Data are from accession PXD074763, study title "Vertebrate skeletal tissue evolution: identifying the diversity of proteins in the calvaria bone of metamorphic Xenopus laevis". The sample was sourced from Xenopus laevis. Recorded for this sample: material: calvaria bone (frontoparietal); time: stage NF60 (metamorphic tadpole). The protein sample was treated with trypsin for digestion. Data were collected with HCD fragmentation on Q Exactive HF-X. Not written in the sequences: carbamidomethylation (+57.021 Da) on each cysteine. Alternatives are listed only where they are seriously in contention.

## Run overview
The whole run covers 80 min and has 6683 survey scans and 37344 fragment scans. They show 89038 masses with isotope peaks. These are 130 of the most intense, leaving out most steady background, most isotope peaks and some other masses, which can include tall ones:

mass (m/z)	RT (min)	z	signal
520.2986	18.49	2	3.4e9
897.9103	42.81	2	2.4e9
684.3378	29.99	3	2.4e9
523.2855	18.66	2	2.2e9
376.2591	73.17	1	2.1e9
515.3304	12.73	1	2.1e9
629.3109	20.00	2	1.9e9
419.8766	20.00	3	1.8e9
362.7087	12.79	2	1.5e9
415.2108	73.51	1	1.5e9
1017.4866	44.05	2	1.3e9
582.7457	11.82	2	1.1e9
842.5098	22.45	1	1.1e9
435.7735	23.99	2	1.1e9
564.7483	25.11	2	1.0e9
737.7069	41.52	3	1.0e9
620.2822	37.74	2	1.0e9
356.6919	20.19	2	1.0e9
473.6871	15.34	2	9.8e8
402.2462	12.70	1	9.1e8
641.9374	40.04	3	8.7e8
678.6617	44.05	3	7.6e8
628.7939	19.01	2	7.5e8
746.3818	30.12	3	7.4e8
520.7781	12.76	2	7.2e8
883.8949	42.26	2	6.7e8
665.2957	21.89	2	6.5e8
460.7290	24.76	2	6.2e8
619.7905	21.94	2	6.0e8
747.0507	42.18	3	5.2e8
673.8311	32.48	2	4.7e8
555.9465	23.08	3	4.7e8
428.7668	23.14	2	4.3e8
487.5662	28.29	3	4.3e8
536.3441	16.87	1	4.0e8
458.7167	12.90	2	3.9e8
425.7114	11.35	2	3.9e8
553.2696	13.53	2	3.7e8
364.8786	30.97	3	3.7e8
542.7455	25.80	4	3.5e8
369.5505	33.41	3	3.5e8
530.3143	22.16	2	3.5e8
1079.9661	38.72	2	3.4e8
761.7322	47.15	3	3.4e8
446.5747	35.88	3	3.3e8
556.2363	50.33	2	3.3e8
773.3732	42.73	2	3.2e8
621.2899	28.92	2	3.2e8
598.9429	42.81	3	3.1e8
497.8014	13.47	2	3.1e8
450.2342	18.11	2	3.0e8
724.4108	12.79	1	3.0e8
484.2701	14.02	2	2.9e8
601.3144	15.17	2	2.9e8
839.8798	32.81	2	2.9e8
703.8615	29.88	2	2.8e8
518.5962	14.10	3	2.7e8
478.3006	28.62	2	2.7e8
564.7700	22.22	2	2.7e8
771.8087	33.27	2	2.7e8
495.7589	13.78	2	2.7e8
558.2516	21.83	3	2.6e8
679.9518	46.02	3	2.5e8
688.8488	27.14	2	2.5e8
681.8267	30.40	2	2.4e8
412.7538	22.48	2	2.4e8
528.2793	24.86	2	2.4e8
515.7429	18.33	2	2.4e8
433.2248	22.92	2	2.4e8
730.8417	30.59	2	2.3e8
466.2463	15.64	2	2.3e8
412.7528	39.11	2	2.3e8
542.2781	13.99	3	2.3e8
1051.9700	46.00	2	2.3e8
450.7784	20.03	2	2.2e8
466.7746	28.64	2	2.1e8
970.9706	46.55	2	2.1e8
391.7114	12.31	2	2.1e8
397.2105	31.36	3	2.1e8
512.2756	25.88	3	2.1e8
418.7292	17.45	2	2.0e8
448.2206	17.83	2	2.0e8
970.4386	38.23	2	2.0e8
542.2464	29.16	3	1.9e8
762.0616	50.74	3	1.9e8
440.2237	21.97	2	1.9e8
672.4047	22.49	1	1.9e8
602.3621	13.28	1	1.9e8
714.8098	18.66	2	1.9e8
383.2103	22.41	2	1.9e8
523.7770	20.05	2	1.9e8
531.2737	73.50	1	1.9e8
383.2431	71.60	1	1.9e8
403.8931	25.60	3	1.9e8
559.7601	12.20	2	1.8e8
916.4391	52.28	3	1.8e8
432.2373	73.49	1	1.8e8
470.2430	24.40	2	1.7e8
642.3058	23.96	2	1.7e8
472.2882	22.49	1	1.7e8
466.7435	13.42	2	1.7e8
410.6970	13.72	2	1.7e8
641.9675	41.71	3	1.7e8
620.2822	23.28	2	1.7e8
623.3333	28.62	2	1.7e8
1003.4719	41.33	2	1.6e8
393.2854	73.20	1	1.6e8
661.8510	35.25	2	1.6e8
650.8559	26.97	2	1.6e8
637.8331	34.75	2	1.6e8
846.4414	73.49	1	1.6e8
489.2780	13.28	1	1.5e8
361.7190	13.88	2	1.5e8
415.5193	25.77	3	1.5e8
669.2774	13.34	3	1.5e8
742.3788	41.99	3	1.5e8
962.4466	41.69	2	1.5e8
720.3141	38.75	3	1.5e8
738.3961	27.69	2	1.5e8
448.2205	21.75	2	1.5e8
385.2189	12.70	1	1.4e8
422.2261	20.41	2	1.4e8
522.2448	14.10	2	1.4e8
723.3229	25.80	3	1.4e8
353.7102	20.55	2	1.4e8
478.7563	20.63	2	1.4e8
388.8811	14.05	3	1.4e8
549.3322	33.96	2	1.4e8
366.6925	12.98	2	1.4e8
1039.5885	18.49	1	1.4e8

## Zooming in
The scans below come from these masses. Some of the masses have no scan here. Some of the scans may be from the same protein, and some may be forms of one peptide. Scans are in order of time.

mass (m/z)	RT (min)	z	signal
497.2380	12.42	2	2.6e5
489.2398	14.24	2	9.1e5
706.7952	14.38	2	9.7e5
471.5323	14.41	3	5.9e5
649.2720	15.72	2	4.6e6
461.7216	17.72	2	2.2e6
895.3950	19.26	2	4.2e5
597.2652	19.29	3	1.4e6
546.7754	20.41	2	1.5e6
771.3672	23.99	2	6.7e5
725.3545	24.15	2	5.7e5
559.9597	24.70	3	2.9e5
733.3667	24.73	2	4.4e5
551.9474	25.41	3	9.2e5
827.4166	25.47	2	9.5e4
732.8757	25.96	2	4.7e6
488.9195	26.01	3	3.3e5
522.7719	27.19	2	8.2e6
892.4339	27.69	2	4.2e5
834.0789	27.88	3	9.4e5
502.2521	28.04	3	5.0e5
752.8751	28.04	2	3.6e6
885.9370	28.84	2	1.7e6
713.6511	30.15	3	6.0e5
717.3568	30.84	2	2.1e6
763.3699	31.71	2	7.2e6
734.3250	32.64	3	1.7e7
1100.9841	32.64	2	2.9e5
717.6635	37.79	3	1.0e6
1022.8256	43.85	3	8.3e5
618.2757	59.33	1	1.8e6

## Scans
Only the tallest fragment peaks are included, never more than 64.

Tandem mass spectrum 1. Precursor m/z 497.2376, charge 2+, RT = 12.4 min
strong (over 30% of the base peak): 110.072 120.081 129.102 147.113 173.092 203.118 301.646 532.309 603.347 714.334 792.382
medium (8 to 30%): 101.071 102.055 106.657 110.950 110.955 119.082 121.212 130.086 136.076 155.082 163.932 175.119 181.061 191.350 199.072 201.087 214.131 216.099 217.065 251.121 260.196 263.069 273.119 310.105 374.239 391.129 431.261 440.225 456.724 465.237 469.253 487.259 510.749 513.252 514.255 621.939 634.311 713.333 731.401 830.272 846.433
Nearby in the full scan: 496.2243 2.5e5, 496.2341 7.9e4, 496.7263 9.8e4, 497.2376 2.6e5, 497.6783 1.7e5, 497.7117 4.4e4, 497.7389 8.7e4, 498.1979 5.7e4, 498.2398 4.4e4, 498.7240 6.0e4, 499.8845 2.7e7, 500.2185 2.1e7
ID: M[+15.9949]DQATGNLK (confidence 0.99)
From: Collagen alpha-1(II) chain (col1a1.L, A0A1L8ESC0)
Assigned peaks:
  101.071 imm. Q
  129.102 y1-18
  130.086 y1-17
  147.113 y1
  199.072 b2-64
  260.196 y2
  263.069 b2
  273.119 int. TGN
  374.239 y3
  391.129 b3
  431.261 y4
  465.237 parent-64^2
  532.309 y5
  603.347 y6
  731.401 y7
  846.433 y8

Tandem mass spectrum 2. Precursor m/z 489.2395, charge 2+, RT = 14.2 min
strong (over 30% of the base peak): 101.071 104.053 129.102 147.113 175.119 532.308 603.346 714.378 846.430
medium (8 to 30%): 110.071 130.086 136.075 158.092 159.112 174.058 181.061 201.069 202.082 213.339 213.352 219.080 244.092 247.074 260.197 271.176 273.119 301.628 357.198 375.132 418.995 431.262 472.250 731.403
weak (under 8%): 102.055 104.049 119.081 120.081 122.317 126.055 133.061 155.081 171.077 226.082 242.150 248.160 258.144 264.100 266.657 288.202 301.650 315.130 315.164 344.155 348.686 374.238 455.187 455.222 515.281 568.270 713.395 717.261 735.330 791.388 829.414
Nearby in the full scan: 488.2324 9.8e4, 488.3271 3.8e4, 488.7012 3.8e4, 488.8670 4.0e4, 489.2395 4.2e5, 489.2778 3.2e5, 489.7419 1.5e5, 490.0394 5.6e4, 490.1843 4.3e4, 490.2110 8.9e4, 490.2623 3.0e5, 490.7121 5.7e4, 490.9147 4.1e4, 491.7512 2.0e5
Against scan 1, the neutral mass is about 16.00 Da lighter. Shared peaks include scan 1's y1, y2, y3, y4, y5, y6, y7 and y8. Shifted by that mass: scan 1's b2 to 247.074, b3 to 375.132.
ID: MDQATGNLK (confidence 0.99)
From: Collagen alpha-1(II) chain (col1a1.L, A0A1L8ESC0)
Assigned peaks:
  101.071 imm. Q
  104.053 imm. M
  129.102 y1-18
  130.086 y1-17
  147.113 y1
  219.080 a2
  244.092 int. DQ
  247.074 b2
  258.144 y5-17^2
  260.197 y2
  266.657 y5^2
  273.119 int. TGN
  315.130 int. DQA
  344.155 int. ATGN
  357.198 y7-18^2
  374.238 y3
  375.132 b3
  431.262 y4
  515.281 y5-17
  532.308 y5
  603.346 y6
  713.395 y7-18
  714.378 y7-17
  731.403 y7
  846.430 y8

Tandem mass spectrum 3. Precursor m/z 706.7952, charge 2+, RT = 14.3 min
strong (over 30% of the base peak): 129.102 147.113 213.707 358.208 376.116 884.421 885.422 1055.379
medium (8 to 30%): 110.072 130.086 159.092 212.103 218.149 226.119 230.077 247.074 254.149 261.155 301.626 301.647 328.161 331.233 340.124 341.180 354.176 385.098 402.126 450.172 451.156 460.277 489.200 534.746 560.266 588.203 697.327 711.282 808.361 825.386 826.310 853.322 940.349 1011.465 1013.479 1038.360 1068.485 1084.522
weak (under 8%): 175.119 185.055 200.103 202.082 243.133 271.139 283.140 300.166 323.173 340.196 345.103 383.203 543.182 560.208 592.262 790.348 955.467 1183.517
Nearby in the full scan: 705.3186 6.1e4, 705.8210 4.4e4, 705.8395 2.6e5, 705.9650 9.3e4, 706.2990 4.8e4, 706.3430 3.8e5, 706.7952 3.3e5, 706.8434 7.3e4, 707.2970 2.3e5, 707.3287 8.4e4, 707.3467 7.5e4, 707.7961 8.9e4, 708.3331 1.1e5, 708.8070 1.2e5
ID: DNDGWQHSDPNK (confidence 0.99)
From: Fibrinogen beta chain (fgb.L, Q91589)
Assigned peaks:
  110.072 imm. H
  129.102 y1-18
  130.086 y1-17
  147.113 y1
  159.092 imm. W
  202.082 a2
  212.103 int. PN
  230.077 b2
  261.155 y2
  340.124 int. HSD
  340.196 y3-18
  341.180 y3-17
  345.103 b3
  358.208 y3
  385.098 b4-17
  402.126 b4
  534.746 y9^2
  560.208 a5
  560.266 y5
  588.203 b5
  592.262 y10^2
  697.327 y6
  808.361 y7-17
  825.386 y7
  853.322 b7
  940.349 b8
  1011.465 y8
  1038.360 b9-17
  1055.379 b9
  1068.485 y9
  1183.517 y10

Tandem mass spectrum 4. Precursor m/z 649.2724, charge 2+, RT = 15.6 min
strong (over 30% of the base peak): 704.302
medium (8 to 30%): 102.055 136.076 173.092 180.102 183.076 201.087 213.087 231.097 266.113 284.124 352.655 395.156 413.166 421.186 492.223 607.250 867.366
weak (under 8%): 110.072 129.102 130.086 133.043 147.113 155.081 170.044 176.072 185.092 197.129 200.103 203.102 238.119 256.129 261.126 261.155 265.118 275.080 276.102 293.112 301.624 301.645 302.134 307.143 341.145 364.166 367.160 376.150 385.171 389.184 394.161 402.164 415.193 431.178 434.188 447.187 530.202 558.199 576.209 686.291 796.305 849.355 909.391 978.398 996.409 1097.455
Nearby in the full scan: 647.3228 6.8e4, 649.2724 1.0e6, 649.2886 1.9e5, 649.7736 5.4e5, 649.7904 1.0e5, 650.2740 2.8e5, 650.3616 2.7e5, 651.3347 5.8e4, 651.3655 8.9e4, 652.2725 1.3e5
ID: EATEYPDAGGCK (confidence 0.99)
From: Fibrinogen beta chain (fgb.L, Q91589)
Assigned peaks:
  102.055 a1
  129.102 y1-18
  130.086 y1-17
  133.043 imm. C(cam)
  136.076 imm. Y
  147.113 y1
  173.092 a2
  183.076 b2-18
  185.092 int. PD-28
  201.087 b2
  203.102 int. TE-28
  213.087 int. PD
  231.097 int. TE
  261.126 int. YP
  265.118 int. EY-28
  275.080 int. GGC
  284.124 b3-18
  293.112 int. EY
  302.134 b3
  307.143 y2
  341.145 int. PDAG
  352.655 y7^2
  364.166 y3
  376.150 int. YPD
  394.161 int. TEY
  413.166 b4-18
  421.186 y4
  431.178 b4
  434.188 y8^2
  447.187 int. YPDA
  492.223 y5
  558.199 int. PDAGGC
  607.250 y6
  686.291 y7-18
  704.302 y7
  849.355 y8-18
  867.366 y8
  978.398 y9-18
  996.409 y9
  1097.455 y10

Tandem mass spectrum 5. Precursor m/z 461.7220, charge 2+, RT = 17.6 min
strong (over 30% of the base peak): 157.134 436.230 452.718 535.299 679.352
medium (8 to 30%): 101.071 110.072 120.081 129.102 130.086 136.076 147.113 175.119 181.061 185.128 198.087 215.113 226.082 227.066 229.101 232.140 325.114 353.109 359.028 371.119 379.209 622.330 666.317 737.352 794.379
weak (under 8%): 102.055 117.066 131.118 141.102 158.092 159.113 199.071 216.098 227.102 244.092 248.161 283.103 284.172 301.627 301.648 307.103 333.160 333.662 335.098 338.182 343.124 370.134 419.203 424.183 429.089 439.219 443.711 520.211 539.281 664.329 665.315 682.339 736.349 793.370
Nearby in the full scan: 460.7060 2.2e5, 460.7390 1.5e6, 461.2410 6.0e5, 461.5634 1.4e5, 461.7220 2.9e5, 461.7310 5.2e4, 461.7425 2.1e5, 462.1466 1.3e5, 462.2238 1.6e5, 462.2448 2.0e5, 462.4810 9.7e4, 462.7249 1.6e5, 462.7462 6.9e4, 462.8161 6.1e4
ID: QDGSVGFGR (confidence 0.99)
From: Fibrinogen beta chain (fgb.L, Q91589)
Assigned peaks:
  101.071 a1
  120.081 imm. F
  158.092 y1-17
  175.119 y1
  215.113 y2-17
  216.098 a2
  226.082 b2-18
  227.066 b2-17
  232.140 y2
  244.092 b2
  283.103 b3-18
  370.134 b4-18
  371.119 b4-17
  379.209 y3
  419.203 y4-17
  436.230 y4
  452.718 parent-18^2
  535.299 y5
  622.330 y6
  679.352 y7
  794.379 y8

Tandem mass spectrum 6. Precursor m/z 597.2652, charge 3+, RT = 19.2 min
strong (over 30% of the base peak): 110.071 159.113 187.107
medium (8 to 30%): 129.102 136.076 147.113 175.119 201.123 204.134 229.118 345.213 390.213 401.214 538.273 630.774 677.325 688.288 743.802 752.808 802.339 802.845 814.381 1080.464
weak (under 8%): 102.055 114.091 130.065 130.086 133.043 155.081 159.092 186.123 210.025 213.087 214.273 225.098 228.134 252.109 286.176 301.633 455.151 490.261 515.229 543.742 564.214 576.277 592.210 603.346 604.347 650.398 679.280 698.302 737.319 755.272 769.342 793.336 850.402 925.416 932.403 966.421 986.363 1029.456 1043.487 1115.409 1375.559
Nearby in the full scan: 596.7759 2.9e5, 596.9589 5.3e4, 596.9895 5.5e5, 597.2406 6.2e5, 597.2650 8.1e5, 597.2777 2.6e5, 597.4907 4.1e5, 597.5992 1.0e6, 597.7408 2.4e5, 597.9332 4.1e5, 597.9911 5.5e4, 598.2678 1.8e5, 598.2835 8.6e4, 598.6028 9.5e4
ID: SVVEDGCTQHTGEWGK (confidence 0.99)
From: Collagen alpha-1(II) chain (col1a1.L, A0A1L8ESC0)
Assigned peaks:
  102.055 imm. E
  110.071 imm. H
  129.102 y1-18
  130.086 y1-17
  133.043 imm. C(cam)
  147.113 y1
  159.092 imm. W
  159.113 a2
  186.123 y2-18
  187.107 b2
  201.123 int. VE-28
  204.134 y2
  229.118 int. VE
  286.176 b3
  390.213 y3
  576.277 y5
  630.774 y11^2
  677.325 y6
  679.280 y12-18^2
  688.288 y12^2
  743.802 y13-18^2
  752.808 y13^2
  793.336 y14-18^2
  802.339 y14^2
  802.845 y14^2 M+1
  814.381 y7
  925.416 y8-17
  1043.487 y9
  1375.559 y12

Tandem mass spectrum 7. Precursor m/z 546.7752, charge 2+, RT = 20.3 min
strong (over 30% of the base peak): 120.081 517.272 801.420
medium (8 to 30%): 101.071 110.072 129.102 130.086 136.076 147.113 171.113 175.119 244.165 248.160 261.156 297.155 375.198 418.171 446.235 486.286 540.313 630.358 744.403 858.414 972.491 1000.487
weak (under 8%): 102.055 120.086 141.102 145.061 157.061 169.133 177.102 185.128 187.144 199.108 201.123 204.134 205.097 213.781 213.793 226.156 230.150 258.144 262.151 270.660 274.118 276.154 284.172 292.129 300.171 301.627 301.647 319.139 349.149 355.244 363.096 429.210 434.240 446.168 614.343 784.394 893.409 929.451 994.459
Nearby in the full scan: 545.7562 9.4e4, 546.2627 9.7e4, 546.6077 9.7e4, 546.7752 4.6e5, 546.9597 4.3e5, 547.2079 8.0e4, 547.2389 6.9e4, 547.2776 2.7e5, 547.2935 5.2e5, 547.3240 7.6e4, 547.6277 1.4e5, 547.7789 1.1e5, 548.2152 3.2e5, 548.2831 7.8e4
ID: SGFGNIAANGGK (confidence 0.99)
From: Fibrinogen beta chain (fgb.L, Q91589)
Assigned peaks:
  120.081 imm. F
  129.102 y1-18
  130.086 y1-17
  145.061 b2
  147.113 y1
  177.102 int. GF-28
  185.128 int. IA
  204.134 y2
  205.097 int. GF
  261.156 y3
  274.118 b3-18
  292.129 b3
  319.139 int. FGN
  349.149 b4
  375.198 y4
  429.210 y5-17
  446.168 b5-17
  446.235 y5
  517.272 y6
  630.358 y7
  744.403 y8
  784.394 y9-17
  801.420 y9

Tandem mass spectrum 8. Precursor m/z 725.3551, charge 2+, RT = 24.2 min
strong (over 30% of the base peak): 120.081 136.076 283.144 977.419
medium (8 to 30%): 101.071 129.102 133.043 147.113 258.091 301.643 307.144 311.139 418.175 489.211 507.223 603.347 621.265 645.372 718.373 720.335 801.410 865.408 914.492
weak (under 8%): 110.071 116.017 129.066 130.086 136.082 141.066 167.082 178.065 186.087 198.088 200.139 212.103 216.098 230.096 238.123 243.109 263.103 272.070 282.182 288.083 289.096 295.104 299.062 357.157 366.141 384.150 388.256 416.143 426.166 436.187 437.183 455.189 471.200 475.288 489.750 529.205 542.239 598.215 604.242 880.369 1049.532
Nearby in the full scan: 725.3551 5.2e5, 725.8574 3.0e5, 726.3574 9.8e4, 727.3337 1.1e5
ID: GTAGNALM[+15.9949]DGASQLK (confidence 0.90)
From: Fibrinogen beta chain (fgb.L, Q91589)
Assigned peaks:
  101.071 imm. Q
  129.102 y1-18
  130.086 y1-17
  141.066 b2-18
  147.113 y1
  212.103 b3-18
  384.150 b5-17
  388.256 y3
  455.189 b6-17
  475.288 y4
  489.750 y9^2
  603.347 y6
  718.373 y7
  801.410 y8-64
  865.408 y8
  914.492 y9-64
  1049.532 y10

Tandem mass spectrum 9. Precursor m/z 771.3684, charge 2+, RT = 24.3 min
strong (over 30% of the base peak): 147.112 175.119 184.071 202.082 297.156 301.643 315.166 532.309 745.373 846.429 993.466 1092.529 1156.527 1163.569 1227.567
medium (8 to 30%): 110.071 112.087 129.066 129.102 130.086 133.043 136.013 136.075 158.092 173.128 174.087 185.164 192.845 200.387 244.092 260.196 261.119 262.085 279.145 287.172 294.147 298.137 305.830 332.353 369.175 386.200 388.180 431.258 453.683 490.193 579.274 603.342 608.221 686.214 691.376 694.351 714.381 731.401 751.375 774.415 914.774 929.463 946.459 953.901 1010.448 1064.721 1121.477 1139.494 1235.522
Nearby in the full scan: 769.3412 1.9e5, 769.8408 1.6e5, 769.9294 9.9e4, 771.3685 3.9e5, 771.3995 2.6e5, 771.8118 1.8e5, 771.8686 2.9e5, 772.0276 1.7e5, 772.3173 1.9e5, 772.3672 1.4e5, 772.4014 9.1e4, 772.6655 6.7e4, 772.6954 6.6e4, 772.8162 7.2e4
Against scan 1, the neutral mass is about 548.26 Da heavier. The peaks in common include scan 1's y1, y2, y4, y5, y6, y7 and y8.
ID: NSIAYM[+15.9949]DQATGNLK (confidence 0.99)
From: Collagen alpha-1(II) chain (col1a1.L, A0A1L8ESC0)
Assigned peaks:
  129.102 y1-18
  130.086 y1-17
  136.075 imm. Y
  147.112 y1
  174.087 a2
  184.071 b2-18
  202.082 b2
  244.092 int. DQ
  260.196 y2
  287.172 a3
  297.156 b3-18
  298.137 b3-17
  315.166 b3
  369.175 b4-17
  386.200 b4
  431.258 y4
  532.309 y5
  603.342 y6
  714.381 y7-17
  731.401 y7
  846.429 y8
  929.463 y9-64
  993.466 y9
  1092.529 y10-64
  1139.494 y10-17
  1156.527 y10
  1163.569 y11-64
  1227.567 y11

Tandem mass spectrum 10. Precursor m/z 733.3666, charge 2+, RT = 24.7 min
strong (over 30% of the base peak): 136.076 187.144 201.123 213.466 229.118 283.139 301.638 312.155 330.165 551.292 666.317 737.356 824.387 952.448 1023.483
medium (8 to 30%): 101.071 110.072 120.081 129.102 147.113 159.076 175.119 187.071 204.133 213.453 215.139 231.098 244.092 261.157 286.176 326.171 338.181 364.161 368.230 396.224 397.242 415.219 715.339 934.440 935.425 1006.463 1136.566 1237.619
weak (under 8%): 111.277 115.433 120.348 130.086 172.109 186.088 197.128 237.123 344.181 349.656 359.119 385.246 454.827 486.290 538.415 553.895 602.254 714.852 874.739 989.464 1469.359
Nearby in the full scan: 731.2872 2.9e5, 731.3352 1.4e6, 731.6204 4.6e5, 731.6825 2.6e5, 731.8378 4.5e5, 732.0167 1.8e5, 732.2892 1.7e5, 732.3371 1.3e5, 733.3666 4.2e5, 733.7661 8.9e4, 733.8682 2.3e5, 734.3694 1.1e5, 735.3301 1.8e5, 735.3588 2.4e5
ID: VETLAQSAN[+0.9840]NVYR (confidence 0.98)
From: Fibrinogen beta chain (fgb.L, Q91589)
Assigned peaks:
  101.071 imm. Q
  136.076 imm. Y
  159.076 int. SA
  175.119 y1
  187.071 int. AN[+0.9840]
  187.144 int. TL-28
  197.128 int. TL-18
  201.123 a2
  215.139 int. TL
  229.118 b2
  231.098 int. ET
  286.176 int. TLA
  312.155 b3-18
  326.171 int. ETL-18
  330.165 b3
  338.181 y2
  344.181 int. ETL
  415.219 int. ETLA
  551.292 y4
  666.317 y5
  737.356 y6
  824.387 y7
  934.440 y8-18
  935.425 y8-17
  952.448 y8
  1006.463 y9-17
  1023.483 y9
  1136.566 y10
  1237.619 y11

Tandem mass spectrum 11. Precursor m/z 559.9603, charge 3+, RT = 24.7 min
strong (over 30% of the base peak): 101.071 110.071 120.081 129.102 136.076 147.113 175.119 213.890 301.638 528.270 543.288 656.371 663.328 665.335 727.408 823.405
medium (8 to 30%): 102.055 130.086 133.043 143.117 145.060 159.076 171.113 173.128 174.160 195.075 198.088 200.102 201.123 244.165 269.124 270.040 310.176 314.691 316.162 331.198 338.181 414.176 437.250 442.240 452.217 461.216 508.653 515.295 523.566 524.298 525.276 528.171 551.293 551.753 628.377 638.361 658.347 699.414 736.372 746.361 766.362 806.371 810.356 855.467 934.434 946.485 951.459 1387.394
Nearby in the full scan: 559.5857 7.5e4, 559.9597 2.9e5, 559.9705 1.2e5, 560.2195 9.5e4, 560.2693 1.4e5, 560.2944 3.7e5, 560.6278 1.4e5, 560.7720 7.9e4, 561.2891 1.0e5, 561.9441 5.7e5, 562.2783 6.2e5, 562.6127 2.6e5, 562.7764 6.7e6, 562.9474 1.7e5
Relative to scan 10, this peptide measures about 212.14 Da heavier. Shared peaks include that scan's y1, y2 and y4.
ID: GRVETLAQSANNVYR (confidence 0.99)
From: Fibrinogen beta chain (fgb.L, Q91589)
Assigned peaks:
  101.071 imm. Q
  102.055 imm. E
  136.076 imm. Y
  175.119 y1
  338.181 y2
  437.250 y3
  442.240 b4
  515.295 a5
  525.276 b5-18
  543.288 b5
  551.293 y4
  628.377 a6
  638.361 b6-18
  656.371 b6
  665.335 y5
  699.414 a7
  727.408 b7
  736.372 y6
  806.371 y7-17
  823.405 y7
  855.467 b8
  934.434 y8-17
  951.459 y8

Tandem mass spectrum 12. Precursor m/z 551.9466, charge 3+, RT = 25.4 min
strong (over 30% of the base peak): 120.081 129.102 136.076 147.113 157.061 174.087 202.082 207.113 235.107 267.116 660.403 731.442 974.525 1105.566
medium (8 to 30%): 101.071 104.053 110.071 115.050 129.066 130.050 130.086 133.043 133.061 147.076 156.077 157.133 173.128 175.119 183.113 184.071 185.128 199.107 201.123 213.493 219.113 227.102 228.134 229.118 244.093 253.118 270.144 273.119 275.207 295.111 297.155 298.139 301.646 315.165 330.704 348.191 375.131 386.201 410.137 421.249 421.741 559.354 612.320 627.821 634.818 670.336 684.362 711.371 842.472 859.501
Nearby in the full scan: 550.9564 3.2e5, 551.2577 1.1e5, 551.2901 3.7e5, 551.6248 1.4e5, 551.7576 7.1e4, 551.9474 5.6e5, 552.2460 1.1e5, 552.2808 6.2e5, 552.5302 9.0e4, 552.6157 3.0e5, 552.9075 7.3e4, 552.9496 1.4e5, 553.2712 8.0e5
Compared with scan 9, this peptide measures about 112.10 Da heavier. The peaks in common include scan 9's b2, b3, b4 and y1. Shifted by that mass: scan 9's y9 to 1105.566 (y10 here).
ID: NSIAYMDQATGNLKK (confidence 0.99)
From: Collagen alpha-1(II) chain (col1a1.L, A0A1L8ESC0)
Assigned peaks:
  101.071 imm. Q
  104.053 imm. M
  129.102 y1-18
  130.086 y1-17
  136.076 imm. Y
  147.113 y1
  157.133 int. IA-28
  173.128 int. SI-28
  174.087 a2
  183.113 int. SI-18
  184.071 b2-18
  185.128 int. IA
  201.123 int. SI
  202.082 b2
  207.113 int. AY-28
  228.134 int. NL
  235.107 int. AY
  244.093 int. DQ
  267.116 int. YM-28
  273.119 int. TGN
  275.207 y2
  295.111 int. YM
  297.155 b3-18
  298.139 b3-17
  315.165 b3
  330.704 y6^2
  348.191 int. IAY
  375.131 int. MDQ
  386.201 b4
  410.137 int. YMD
  421.249 y8-18^2
  421.741 y8-17^2
  559.354 y5
  634.818 y11^2
  660.403 y6
  670.336 y12^2
  731.442 y7
  842.472 y8-17
  859.501 y8
  974.525 y9
  1105.566 y10

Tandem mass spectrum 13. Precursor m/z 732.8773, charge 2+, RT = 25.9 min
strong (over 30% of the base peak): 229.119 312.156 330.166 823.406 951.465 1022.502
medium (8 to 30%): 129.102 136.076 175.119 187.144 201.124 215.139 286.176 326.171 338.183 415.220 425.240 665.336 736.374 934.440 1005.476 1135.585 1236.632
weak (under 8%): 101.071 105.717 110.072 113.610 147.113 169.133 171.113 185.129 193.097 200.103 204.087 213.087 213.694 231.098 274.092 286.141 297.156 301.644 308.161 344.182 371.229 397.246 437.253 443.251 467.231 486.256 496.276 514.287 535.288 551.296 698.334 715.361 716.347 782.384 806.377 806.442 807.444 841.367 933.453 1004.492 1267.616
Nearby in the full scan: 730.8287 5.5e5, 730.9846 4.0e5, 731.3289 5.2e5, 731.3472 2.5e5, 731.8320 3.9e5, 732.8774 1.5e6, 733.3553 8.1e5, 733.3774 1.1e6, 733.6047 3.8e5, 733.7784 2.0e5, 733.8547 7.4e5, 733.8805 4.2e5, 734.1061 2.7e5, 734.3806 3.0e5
Compared with scan 10, this peptide measures about 0.98 Da lighter. The peaks in common include that scan's b2, b3, y1, y2 and y4. Moved by the same mass: scan 10's y5 to 665.336, y6 to 736.374, y7 to 823.406, y8 to 951.465, y9 to 1022.502.
ID: VETLAQSANNVYR (confidence 0.99)
From: Fibrinogen beta chain (fgb.L, Q91589)
Assigned peaks:
  101.071 imm. Q
  136.076 imm. Y
  175.119 y1
  185.129 int. LA
  187.144 int. TL-28
  200.103 int. AQ
  201.124 a2
  213.087 int. ET-18
  215.139 int. TL
  229.119 b2
  231.098 int. ET
  286.176 int. TLA
  312.156 b3-18
  326.171 int. ETL-18
  330.166 b3
  338.183 y2
  344.182 int. ETL
  415.220 int. ETLA
  425.240 b4-18
  437.253 y3
  443.251 b4
  467.231 y8-18^2
  496.276 b5-18
  514.287 b5
  551.296 y4
  665.336 y5
  736.374 y6
  806.377 y7-17
  823.406 y7
  933.453 y8-18
  934.440 y8-17
  951.465 y8
  1004.492 y9-18
  1005.476 y9-17
  1022.502 y9
  1135.585 y10
  1236.632 y11

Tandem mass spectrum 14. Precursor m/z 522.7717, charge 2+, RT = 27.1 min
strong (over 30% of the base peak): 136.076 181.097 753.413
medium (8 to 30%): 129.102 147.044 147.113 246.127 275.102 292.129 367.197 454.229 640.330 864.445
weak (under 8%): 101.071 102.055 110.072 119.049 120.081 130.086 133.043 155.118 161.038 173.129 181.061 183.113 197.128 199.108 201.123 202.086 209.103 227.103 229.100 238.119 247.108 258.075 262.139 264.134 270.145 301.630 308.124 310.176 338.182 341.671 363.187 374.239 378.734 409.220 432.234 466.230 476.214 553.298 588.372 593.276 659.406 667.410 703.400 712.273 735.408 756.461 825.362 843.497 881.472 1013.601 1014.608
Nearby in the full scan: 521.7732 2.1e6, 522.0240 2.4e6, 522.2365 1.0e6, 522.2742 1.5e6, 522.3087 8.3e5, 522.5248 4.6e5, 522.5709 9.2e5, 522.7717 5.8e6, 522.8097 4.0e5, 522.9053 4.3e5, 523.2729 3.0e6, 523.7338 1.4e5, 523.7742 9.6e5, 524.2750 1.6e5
ID: YQLSVSGYK (confidence 0.99)
From: Fibrinogen beta chain (fgb.L, Q91589)
Assigned peaks:
  101.071 imm. Q
  129.102 y1-18
  130.086 y1-17
  136.076 imm. Y
  147.113 y1
  173.129 int. LS-28
  183.113 int. LS-18
  201.123 int. LS
  264.134 a2
  275.102 b2-17
  292.129 b2
  308.124 int. SGY
  310.176 y2
  367.197 y3
  432.234 y8-18^2
  454.229 y4
  553.298 y5
  640.330 y6
  735.408 y7-18
  753.413 y7
  864.445 y8-17
  881.472 y8

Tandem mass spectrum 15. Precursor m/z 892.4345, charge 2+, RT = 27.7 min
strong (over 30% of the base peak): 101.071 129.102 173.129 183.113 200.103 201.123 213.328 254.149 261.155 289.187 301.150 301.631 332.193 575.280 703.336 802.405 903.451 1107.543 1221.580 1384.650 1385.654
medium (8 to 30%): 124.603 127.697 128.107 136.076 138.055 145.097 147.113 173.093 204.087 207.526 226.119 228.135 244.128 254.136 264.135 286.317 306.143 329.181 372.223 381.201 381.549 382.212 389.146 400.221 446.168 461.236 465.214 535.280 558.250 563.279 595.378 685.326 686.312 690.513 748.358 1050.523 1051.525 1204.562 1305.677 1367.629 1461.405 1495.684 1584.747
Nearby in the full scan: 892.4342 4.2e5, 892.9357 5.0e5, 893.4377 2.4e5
ID: VTAQYNGFTVQNEANK (confidence 0.99)
From: a variant or close relative of Fibrinogen beta chain (fgb.L, Q91589)
Assigned peaks:
  101.071 imm. Q
  129.102 y1-18
  136.076 imm. Y
  145.097 int. TA-28
  147.113 y1
  173.093 int. TA
  173.129 a2
  183.113 b2-18
  200.103 int. AQ
  201.123 b2
  228.135 int. VQ
  244.128 y2-17
  254.149 b3-18
  261.155 y2
  301.150 int. TAQ
  306.143 int. GFT
  329.181 int. TVQ
  332.193 y3
  372.223 a4
  382.212 b4-18
  400.221 b4
  461.236 y4
  558.250 y5-17
  563.279 b5
  575.280 y5
  685.326 y6-18
  686.312 y6-17
  703.336 y6
  802.405 y7
  903.451 y8
  1050.523 y9
  1107.543 y10
  1204.562 y11-17
  1221.580 y11
  1367.629 y12-17
  1384.650 y12
  1385.654 y12 M+1
  1495.684 y13-17

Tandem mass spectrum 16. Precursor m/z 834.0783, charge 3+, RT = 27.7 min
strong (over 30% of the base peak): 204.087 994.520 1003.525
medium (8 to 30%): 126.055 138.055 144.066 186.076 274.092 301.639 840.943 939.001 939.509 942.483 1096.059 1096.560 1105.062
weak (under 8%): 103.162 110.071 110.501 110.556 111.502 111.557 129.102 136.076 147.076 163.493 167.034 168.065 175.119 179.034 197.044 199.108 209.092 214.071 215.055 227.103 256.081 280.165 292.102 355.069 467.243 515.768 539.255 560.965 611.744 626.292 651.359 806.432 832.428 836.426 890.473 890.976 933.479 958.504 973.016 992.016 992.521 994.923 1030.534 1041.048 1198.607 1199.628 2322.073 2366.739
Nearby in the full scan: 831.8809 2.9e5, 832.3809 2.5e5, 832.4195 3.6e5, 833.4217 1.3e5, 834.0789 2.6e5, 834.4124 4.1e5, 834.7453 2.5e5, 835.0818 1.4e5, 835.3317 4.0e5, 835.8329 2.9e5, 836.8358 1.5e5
ID: EPVPTQRPAPPPISGGSYR, carrying O-linked sugar of composition HexNAc1NeuAc1 (+494.175 Da) at an undetermined site (confidence 0.90)
From: Fibrinogen beta chain (fgb.L, Q91589)
Assigned peaks:
  136.076 imm. Y
  138.055 HexNAc fragment oxonium
  144.066 HexNAc fragment oxonium
  168.065 HexNAc-2H2O oxonium
  175.119 y1
  186.076 HexNAc-H2O oxonium
  199.108 a2
  204.087 HexNAc oxonium
  209.092 b2-18
  227.103 b2
  274.092 NeuAc-H2O oxonium
  292.102 NeuAc oxonium
  467.243 y9^2
  515.768 y10^2
  539.255 y5
  560.965 y16^3
  626.292 y6
  651.359 int. PTQRPA
  832.428 y16-17^2
  836.426 y8
  840.943 y16^2
  890.473 y17^2
  890.976 y17^2 M+1
  933.479 y9
  939.001 y18^2
  939.509 y18^2 M+1
  958.504 b9-18
  1003.525 Y0^2
  1030.534 y10
  1105.062 Y1^2
  1198.607 y12

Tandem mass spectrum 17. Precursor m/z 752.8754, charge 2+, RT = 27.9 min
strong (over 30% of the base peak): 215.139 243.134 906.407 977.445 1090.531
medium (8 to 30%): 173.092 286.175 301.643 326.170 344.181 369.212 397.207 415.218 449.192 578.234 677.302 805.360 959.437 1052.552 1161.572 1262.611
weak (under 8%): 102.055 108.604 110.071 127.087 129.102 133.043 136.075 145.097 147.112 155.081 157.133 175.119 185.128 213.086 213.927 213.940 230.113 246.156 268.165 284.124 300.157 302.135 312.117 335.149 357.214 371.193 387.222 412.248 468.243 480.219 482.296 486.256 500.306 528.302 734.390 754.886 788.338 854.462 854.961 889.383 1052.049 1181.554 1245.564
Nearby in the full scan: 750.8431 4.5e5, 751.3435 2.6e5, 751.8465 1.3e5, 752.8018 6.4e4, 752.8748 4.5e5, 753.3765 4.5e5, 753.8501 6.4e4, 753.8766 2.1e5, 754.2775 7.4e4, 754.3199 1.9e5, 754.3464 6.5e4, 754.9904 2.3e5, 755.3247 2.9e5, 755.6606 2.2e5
ID: LETAIATQVENCR (confidence 0.99)
From: Fibrinogen beta chain (fgb.L, Q91589)
Assigned peaks:
  102.055 imm. E
  133.043 imm. C(cam)
  145.097 int. TA-28
  155.081 int. TA-18
  157.133 int. AI-28
  173.092 int. TA
  175.119 y1
  185.128 int. AI
  215.139 a2
  230.113 int. TQ
  243.134 b2
  268.165 int. TAI-18
  284.124 int. ETA-18
  286.175 int. TAI
  302.135 int. ETA
  326.170 b3-18
  335.149 y2
  344.181 b3
  357.214 int. TAIA
  387.222 a4
  397.207 b4-18
  415.218 b4
  449.192 y3
  480.219 y8-18^2
  500.306 a5
  528.302 b5
  578.234 y4
  677.302 y5
  788.338 y6-17
  805.360 y6
  889.383 y7-17
  906.407 y7
  959.437 y8-18
  977.445 y8
  1090.531 y9
  1161.572 y10
  1262.611 y11

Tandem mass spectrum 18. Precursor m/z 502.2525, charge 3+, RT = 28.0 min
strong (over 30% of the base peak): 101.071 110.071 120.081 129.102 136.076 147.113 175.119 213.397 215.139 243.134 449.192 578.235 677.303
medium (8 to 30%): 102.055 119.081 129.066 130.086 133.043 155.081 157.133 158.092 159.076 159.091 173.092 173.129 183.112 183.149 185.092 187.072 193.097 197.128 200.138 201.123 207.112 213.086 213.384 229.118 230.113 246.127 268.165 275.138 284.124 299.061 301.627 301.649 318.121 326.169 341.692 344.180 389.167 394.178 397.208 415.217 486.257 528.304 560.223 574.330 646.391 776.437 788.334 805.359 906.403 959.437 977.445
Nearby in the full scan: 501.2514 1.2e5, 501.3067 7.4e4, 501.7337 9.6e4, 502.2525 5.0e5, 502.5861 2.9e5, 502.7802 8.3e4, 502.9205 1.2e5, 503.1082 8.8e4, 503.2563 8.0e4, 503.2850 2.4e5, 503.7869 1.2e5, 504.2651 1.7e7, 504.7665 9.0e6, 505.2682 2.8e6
The same neutral mass as scan 17, at another charge and at about the same time. Shared peaks include scan 17's b5, y1, y3, y4, y5, y6, y7 and y8.
ID: LETAIATQVENCR (confidence 0.99)
From: Fibrinogen beta chain (fgb.L, Q91589)
Assigned peaks:
  101.071 imm. Q
  102.055 imm. E
  133.043 imm. C(cam)
  158.092 y1-17
  175.119 y1
  215.139 a2
  243.134 b2
  318.121 y2-17
  326.169 b3-18
  344.180 b3
  394.178 y6-18^2
  397.208 b4-18
  415.217 b4
  449.192 y3
  528.304 b5
  560.223 y4-18
  578.235 y4
  677.303 y5
  788.334 y6-17
  805.359 y6
  906.403 y7
  959.437 y8-18
  977.445 y8

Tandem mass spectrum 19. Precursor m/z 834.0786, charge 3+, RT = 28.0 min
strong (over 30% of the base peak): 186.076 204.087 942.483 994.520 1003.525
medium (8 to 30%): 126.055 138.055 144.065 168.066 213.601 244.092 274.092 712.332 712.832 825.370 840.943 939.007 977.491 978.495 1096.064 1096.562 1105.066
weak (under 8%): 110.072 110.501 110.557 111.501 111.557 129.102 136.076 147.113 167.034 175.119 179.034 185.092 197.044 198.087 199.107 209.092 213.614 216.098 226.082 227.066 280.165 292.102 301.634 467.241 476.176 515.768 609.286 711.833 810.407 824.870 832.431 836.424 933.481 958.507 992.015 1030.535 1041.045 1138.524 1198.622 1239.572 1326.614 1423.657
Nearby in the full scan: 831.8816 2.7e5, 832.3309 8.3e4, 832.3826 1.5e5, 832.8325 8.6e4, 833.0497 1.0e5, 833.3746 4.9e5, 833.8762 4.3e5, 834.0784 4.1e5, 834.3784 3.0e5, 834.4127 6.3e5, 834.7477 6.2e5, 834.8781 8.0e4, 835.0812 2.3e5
ID: not identified

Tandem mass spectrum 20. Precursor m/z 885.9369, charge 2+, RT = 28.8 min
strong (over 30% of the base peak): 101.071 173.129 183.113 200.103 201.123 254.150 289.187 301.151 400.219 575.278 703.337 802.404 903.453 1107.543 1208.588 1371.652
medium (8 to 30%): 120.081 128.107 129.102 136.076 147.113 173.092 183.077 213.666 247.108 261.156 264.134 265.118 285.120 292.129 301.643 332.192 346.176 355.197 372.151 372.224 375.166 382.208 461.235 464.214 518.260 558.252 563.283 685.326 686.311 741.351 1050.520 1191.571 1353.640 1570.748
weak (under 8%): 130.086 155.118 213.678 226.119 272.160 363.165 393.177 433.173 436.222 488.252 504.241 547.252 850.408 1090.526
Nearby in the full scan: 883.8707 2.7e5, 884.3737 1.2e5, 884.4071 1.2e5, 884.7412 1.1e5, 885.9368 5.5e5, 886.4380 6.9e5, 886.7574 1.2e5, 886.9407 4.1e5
ID: VTAQYTGFTVQNEANK (confidence 0.99)
From: Fibrinogen beta chain (fgb.L, Q91589)
Assigned peaks:
  101.071 imm. Q
  120.081 imm. F
  129.102 y1-18
  130.086 y1-17
  136.076 imm. Y
  147.113 y1
  173.092 int. TA
  173.129 a2
  183.113 b2-18
  200.103 int. AQ
  201.123 b2
  247.108 int. YT-18
  254.150 b3-18
  261.156 y2
  264.134 int. QY-28
  265.118 int. YT
  272.160 b3
  292.129 int. QY
  301.151 int. TAQ
  332.192 y3
  363.165 int. AQY
  372.151 int. QNE
  372.224 a4
  375.166 int. QYT-18
  382.208 b4-18
  393.177 int. QYT
  400.219 b4
  461.235 y4
  464.214 int. TAQY
  558.252 y5-17
  563.283 b5
  575.278 y5
  685.326 y6-18
  686.311 y6-17
  703.337 y6
  741.351 y13-18^2
  802.404 y7
  850.408 b8-18
  903.453 y8
  1050.520 y9
  1107.543 y10
  1191.571 y11-17
  1208.588 y11
  1353.640 y12-18
  1371.652 y12
  1570.748 y14

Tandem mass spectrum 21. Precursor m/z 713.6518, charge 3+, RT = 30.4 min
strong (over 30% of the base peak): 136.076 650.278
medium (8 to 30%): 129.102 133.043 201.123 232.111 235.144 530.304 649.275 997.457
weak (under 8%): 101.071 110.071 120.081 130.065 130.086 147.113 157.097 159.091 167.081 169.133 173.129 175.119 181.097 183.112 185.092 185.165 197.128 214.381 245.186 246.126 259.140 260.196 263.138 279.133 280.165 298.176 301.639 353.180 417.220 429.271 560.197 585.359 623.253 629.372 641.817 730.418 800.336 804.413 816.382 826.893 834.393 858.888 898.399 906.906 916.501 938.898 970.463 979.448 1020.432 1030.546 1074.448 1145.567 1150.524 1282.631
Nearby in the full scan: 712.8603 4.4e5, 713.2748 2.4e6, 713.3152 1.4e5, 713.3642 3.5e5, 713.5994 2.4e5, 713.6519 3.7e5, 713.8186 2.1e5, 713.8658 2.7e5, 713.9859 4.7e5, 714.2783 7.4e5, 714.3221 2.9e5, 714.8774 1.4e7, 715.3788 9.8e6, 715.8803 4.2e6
ID: VYCDM[+15.9949]ATHDGGWTVIQNR (confidence 0.99)
From: Fibrinogen beta chain (fgb.L, Q91589)
Assigned peaks:
  101.071 imm. Q
  110.071 imm. H
  133.043 imm. C(cam)
  136.076 imm. Y
  159.091 imm. W
  175.119 y1
  235.144 a2
  263.138 b2
  417.220 y3
  530.304 y4
  629.372 y5
  641.817 y11^2
  730.418 y6
  826.893 y15-64^2
  858.888 y15^2
  906.906 y16-64^2
  916.501 y7
  938.898 y16^2
  1020.432 y17^2
  1030.546 y9
  1145.567 y10
  1282.631 y11

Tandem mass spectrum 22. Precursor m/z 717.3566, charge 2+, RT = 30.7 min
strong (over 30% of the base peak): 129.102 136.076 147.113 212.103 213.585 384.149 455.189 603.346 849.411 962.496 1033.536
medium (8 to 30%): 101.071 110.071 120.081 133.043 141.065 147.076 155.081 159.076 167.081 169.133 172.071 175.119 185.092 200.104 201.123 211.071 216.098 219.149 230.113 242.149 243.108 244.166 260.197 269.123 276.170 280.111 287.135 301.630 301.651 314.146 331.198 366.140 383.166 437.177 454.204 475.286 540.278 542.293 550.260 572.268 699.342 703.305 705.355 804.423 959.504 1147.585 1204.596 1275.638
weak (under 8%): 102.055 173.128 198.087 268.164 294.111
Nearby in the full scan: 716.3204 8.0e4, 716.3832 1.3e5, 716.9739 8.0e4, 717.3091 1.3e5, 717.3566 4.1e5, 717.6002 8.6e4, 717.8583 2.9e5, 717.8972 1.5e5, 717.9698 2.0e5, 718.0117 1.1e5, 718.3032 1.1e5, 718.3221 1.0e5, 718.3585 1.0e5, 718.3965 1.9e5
Against scan 8, this peptide measures about 16.00 Da lighter. Shared peaks include scan 8's y1, y4 and y6. Shifted by that mass: scan 8's y8 to 849.411, y10 to 1033.536.
ID: GTAGNALMDGASQLK (confidence 0.99)
From: Fibrinogen beta chain (fgb.L, Q91589)
Assigned peaks:
  101.071 imm. Q
  129.102 y1-18
  141.065 b2-18
  147.113 y1
  159.076 b2
  172.071 int. GN
  198.087 int. SQ-18
  212.103 b3-18
  216.098 int. SQ
  230.113 b3
  242.149 int. QL
  243.108 int. AGN
  260.197 y2
  269.123 b4-18
  287.135 b4
  314.146 int. AGNA
  383.166 b5-18
  384.149 b5-17
  454.204 b6-18
  455.189 b6-17
  475.286 y4
  603.346 y6
  849.411 y8
  962.496 y9
  1033.536 y10
  1147.585 y11
  1204.596 y12
  1275.638 y13

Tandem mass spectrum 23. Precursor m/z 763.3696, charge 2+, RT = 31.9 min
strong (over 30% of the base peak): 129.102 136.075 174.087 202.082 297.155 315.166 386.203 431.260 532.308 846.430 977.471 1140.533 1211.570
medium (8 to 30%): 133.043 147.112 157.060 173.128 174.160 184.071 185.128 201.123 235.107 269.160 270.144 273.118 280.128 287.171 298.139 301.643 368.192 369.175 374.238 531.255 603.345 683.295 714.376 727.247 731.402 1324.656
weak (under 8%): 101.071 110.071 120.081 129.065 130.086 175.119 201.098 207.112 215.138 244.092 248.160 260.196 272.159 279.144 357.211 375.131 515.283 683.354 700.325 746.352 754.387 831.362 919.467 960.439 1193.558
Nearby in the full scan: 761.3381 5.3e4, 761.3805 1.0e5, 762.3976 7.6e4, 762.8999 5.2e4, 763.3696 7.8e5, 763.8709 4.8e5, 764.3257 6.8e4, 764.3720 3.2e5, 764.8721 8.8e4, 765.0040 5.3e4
Relative to scan 9, the neutral mass is about 16.00 Da lighter. Recurring here: that scan's b4, y1, y2, y4, y5, y6, y7 and y8. Moved by the same mass: that scan's y9 to 977.471, y10 to 1140.533, y11 to 1211.570.
ID: NSIAYMDQATGNLK (confidence 0.99)
From: Collagen alpha-1(II) chain (col1a1.L, A0A1L8ESC0)
Assigned peaks:
  101.071 imm. Q
  129.102 y1-18
  130.086 y1-17
  136.075 imm. Y
  147.112 y1
  173.128 int. SI-28
  174.087 a2
  184.071 b2-18
  185.128 int. IA
  201.123 int. SI
  202.082 b2
  207.112 int. AY-28
  235.107 int. AY
  244.092 int. DQ
  260.196 y2
  272.159 int. SIA
  273.118 int. TGN
  287.171 a3
  297.155 b3-18
  298.139 b3-17
  315.166 b3
  357.211 y3-17
  368.192 b4-18
  369.175 b4-17
  374.238 y3
  375.131 int. MDQ
  386.203 b4
  431.260 y4
  515.283 y5-17
  531.255 b5-18
  532.308 y5
  603.345 y6
  714.376 y7-17
  731.402 y7
  846.430 y8
  960.439 y9-17
  977.471 y9
  1140.533 y10
  1193.558 y11-18
  1211.570 y11
  1324.656 y12

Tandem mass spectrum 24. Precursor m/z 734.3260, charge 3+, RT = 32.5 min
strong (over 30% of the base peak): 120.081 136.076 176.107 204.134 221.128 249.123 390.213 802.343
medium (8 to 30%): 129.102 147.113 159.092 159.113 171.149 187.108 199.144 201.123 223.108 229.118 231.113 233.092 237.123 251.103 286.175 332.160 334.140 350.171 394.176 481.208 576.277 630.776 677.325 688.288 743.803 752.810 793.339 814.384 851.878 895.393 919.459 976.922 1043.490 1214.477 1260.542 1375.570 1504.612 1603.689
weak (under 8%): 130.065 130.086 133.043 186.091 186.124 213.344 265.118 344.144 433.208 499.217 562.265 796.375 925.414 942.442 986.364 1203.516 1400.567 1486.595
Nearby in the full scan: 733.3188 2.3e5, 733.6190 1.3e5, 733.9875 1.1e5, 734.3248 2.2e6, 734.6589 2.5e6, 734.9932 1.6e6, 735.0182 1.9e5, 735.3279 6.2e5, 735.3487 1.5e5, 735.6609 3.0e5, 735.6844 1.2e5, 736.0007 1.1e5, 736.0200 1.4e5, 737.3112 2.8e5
Compared with scan 6, this peptide measures about 411.18 Da heavier. The peaks in common include that scan's y6, y7, y9, y11^2, y12, y12^2, y13^2 and y14^2.
ID: FTYSVVEDGCTQHTGEWGK (confidence 0.99)
From: Collagen alpha-1(II) chain (col1a1.L, A0A1L8ESC0)
Assigned peaks:
  120.081 imm. F
  129.102 y1-18
  130.086 y1-17
  133.043 imm. C(cam)
  136.076 imm. Y
  147.113 y1
  159.092 imm. W
  171.149 int. VV-28
  186.124 y2-18
  187.108 y2-17
  199.144 int. VV
  201.123 int. VE-28
  204.134 y2
  221.128 a2
  223.108 int. YS-28
  229.118 int. VE
  231.113 b2-18
  233.092 int. YS-18
  237.123 int. TY-28
  249.123 b2
  251.103 int. YS
  265.118 int. TY
  286.175 int. SVV
  332.160 int. YSV-18
  344.144 int. VED
  350.171 int. YSV
  390.213 y3
  394.176 b3-18
  481.208 b4-18
  499.217 b4
  576.277 y5
  630.776 y11^2
  677.325 y6
  688.288 y12^2
  743.803 y13-18^2
  752.810 y13^2
  793.339 y14-18^2
  796.375 y7-18
  802.343 y14^2
  814.384 y7
  851.878 y15^2
  895.393 y16^2
  925.414 y8-17
  942.442 y8
  976.922 y17^2
  1043.490 y9
  1203.516 y10
  1260.542 y11
  1375.570 y12
  1486.595 y13-18
  1504.612 y13
  1603.689 y14

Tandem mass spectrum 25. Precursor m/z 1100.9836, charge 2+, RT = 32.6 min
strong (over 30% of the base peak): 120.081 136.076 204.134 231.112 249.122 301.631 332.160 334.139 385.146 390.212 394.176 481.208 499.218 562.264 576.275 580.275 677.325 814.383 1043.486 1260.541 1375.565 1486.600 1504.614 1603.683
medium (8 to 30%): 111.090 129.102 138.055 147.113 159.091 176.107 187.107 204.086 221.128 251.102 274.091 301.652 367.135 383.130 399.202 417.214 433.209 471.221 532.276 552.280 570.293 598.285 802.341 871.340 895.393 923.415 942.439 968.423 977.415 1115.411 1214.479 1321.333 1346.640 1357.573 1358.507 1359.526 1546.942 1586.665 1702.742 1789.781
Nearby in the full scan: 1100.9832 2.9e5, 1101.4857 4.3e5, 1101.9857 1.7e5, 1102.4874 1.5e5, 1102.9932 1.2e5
The same neutral mass as scan 24, at another charge and at about the same time. Shared peaks include scan 24's y8, y9, y11, y12, y13, y14, y14^2 and y16^2.
ID: FTYSVVEDGCTQHTGEWGK (confidence 0.99)
From: Collagen alpha-1(II) chain (col1a1.L, A0A1L8ESC0)
Assigned peaks:
  120.081 imm. F
  129.102 y1-18
  136.076 imm. Y
  147.113 y1
  159.091 imm. W
  187.107 y2-17
  204.134 y2
  221.128 a2
  231.112 b2-18
  249.122 b2
  251.102 int. YS
  390.212 y3
  394.176 b3-18
  471.221 a4
  481.208 b4-18
  499.218 b4
  570.293 a5
  576.275 y5
  580.275 b5-18
  598.285 b5
  677.325 y6
  802.341 y14^2
  814.383 y7
  895.393 y16^2
  923.415 b8-18
  942.439 y8
  1043.486 y9
  1260.541 y11
  1375.565 y12
  1486.600 y13-18
  1504.614 y13
  1586.665 y14-17
  1603.683 y14
  1702.742 y15
  1789.781 y16

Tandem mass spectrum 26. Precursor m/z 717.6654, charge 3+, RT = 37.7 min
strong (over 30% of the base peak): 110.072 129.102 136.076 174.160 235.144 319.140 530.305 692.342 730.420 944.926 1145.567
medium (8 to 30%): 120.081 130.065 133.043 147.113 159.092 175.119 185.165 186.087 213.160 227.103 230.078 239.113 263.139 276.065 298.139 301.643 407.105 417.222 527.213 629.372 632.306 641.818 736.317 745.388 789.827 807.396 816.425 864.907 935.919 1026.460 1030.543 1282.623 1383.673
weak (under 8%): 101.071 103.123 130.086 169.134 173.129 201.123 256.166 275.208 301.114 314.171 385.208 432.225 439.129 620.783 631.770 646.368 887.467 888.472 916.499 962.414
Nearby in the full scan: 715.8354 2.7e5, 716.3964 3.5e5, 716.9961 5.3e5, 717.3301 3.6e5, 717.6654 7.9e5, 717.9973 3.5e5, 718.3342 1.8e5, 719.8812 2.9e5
ID: VYCDMVTHDGGWTVIQNR (confidence 0.99)
From: a variant or close relative of Fibrinogen beta chain (fgb.L, Q91589)
Assigned peaks:
  101.071 imm. Q
  110.072 imm. H
  133.043 imm. C(cam)
  136.076 imm. Y
  159.092 imm. W
  173.129 int. VT-28
  175.119 y1
  185.165 int. VI-28
  201.123 int. VT
  213.160 int. VI
  230.078 int. DGG
  235.144 a2
  239.113 int. TH
  263.139 b2
  276.065 int. CD
  407.105 int. CDM
  417.222 y3
  439.129 int. YCD
  530.305 y4
  629.372 y5
  641.818 y11^2
  692.342 y12^2
  730.420 y6
  807.396 y14^2
  864.907 y15^2
  916.499 y7
  935.919 y16-18^2
  944.926 y16^2
  1026.460 y17^2
  1030.543 y9
  1145.567 y10
  1282.623 y11
  1383.673 y12

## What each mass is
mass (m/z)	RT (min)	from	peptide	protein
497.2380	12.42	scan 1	M[+15.9949]DQATGNLK	col1a1.L
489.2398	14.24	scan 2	MDQATGNLK	col1a1.L
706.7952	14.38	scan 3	DNDGWQHSDPNK	fgb.L
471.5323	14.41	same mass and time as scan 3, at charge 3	DNDGWQHSDPNK	fgb.L
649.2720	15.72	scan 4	EATEYPDAGGCK	fgb.L
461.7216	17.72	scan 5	QDGSVGFGR	fgb.L
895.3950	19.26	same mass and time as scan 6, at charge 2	SVVEDGCTQHTGEWGK	col1a1.L
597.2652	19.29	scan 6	SVVEDGCTQHTGEWGK	col1a1.L
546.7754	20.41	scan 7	SGFGNIAANGGK	fgb.L
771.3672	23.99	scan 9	NSIAYM[+15.9949]DQATGNLK	col1a1.L
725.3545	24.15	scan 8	GTAGNALM[+15.9949]DGASQLK	fgb.L
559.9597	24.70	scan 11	GRVETLAQSANNVYR	fgb.L
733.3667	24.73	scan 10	VETLAQSAN[+0.9840]NVYR	fgb.L
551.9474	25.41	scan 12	NSIAYMDQATGNLKK	col1a1.L
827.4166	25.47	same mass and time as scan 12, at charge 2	NSIAYMDQATGNLKK	col1a1.L
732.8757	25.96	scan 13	VETLAQSANNVYR	fgb.L
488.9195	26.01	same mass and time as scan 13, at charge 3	VETLAQSANNVYR	fgb.L
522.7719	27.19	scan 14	YQLSVSGYK	fgb.L
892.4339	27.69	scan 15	VTAQYNGFTVQNEANK	a variant or close relative of fgb.L
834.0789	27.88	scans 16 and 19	EPVPTQRPAPPPISGGSYR, carrying O-linked sugar of composition HexNAc1NeuAc1 (+494.175 Da) at an undetermined site	fgb.L
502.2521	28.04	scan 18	LETAIATQVENCR	fgb.L
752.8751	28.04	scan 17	LETAIATQVENCR	fgb.L
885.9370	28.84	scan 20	VTAQYTGFTVQNEANK	fgb.L
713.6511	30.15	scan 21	VYCDM[+15.9949]ATHDGGWTVIQNR	fgb.L
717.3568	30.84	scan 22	GTAGNALMDGASQLK	fgb.L
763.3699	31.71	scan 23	NSIAYMDQATGNLK	col1a1.L
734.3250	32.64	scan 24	FTYSVVEDGCTQHTGEWGK	col1a1.L
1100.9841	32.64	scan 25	FTYSVVEDGCTQHTGEWGK	col1a1.L
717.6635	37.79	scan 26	VYCDMVTHDGGWTVIQNR	a variant or close relative of fgb.L
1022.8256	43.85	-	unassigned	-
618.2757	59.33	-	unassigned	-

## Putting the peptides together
- Scans 1, 2, 6, 9, 12, 23, 24 and 25: 5 peptides of Collagen alpha-1(II) chain (col1a1.L, A0A1L8ESC0). These scans cover residues 1357-1371 and 1391-1409 of its 1449 residues.
- Scans 3, 4, 5, 7, 8, 10, 11, 13, 14, 15, 16, 17, 18, 20, 21, 22 and 26: 14 peptides of Fibrinogen beta chain (fgb.L, Q91589) or of its close relatives.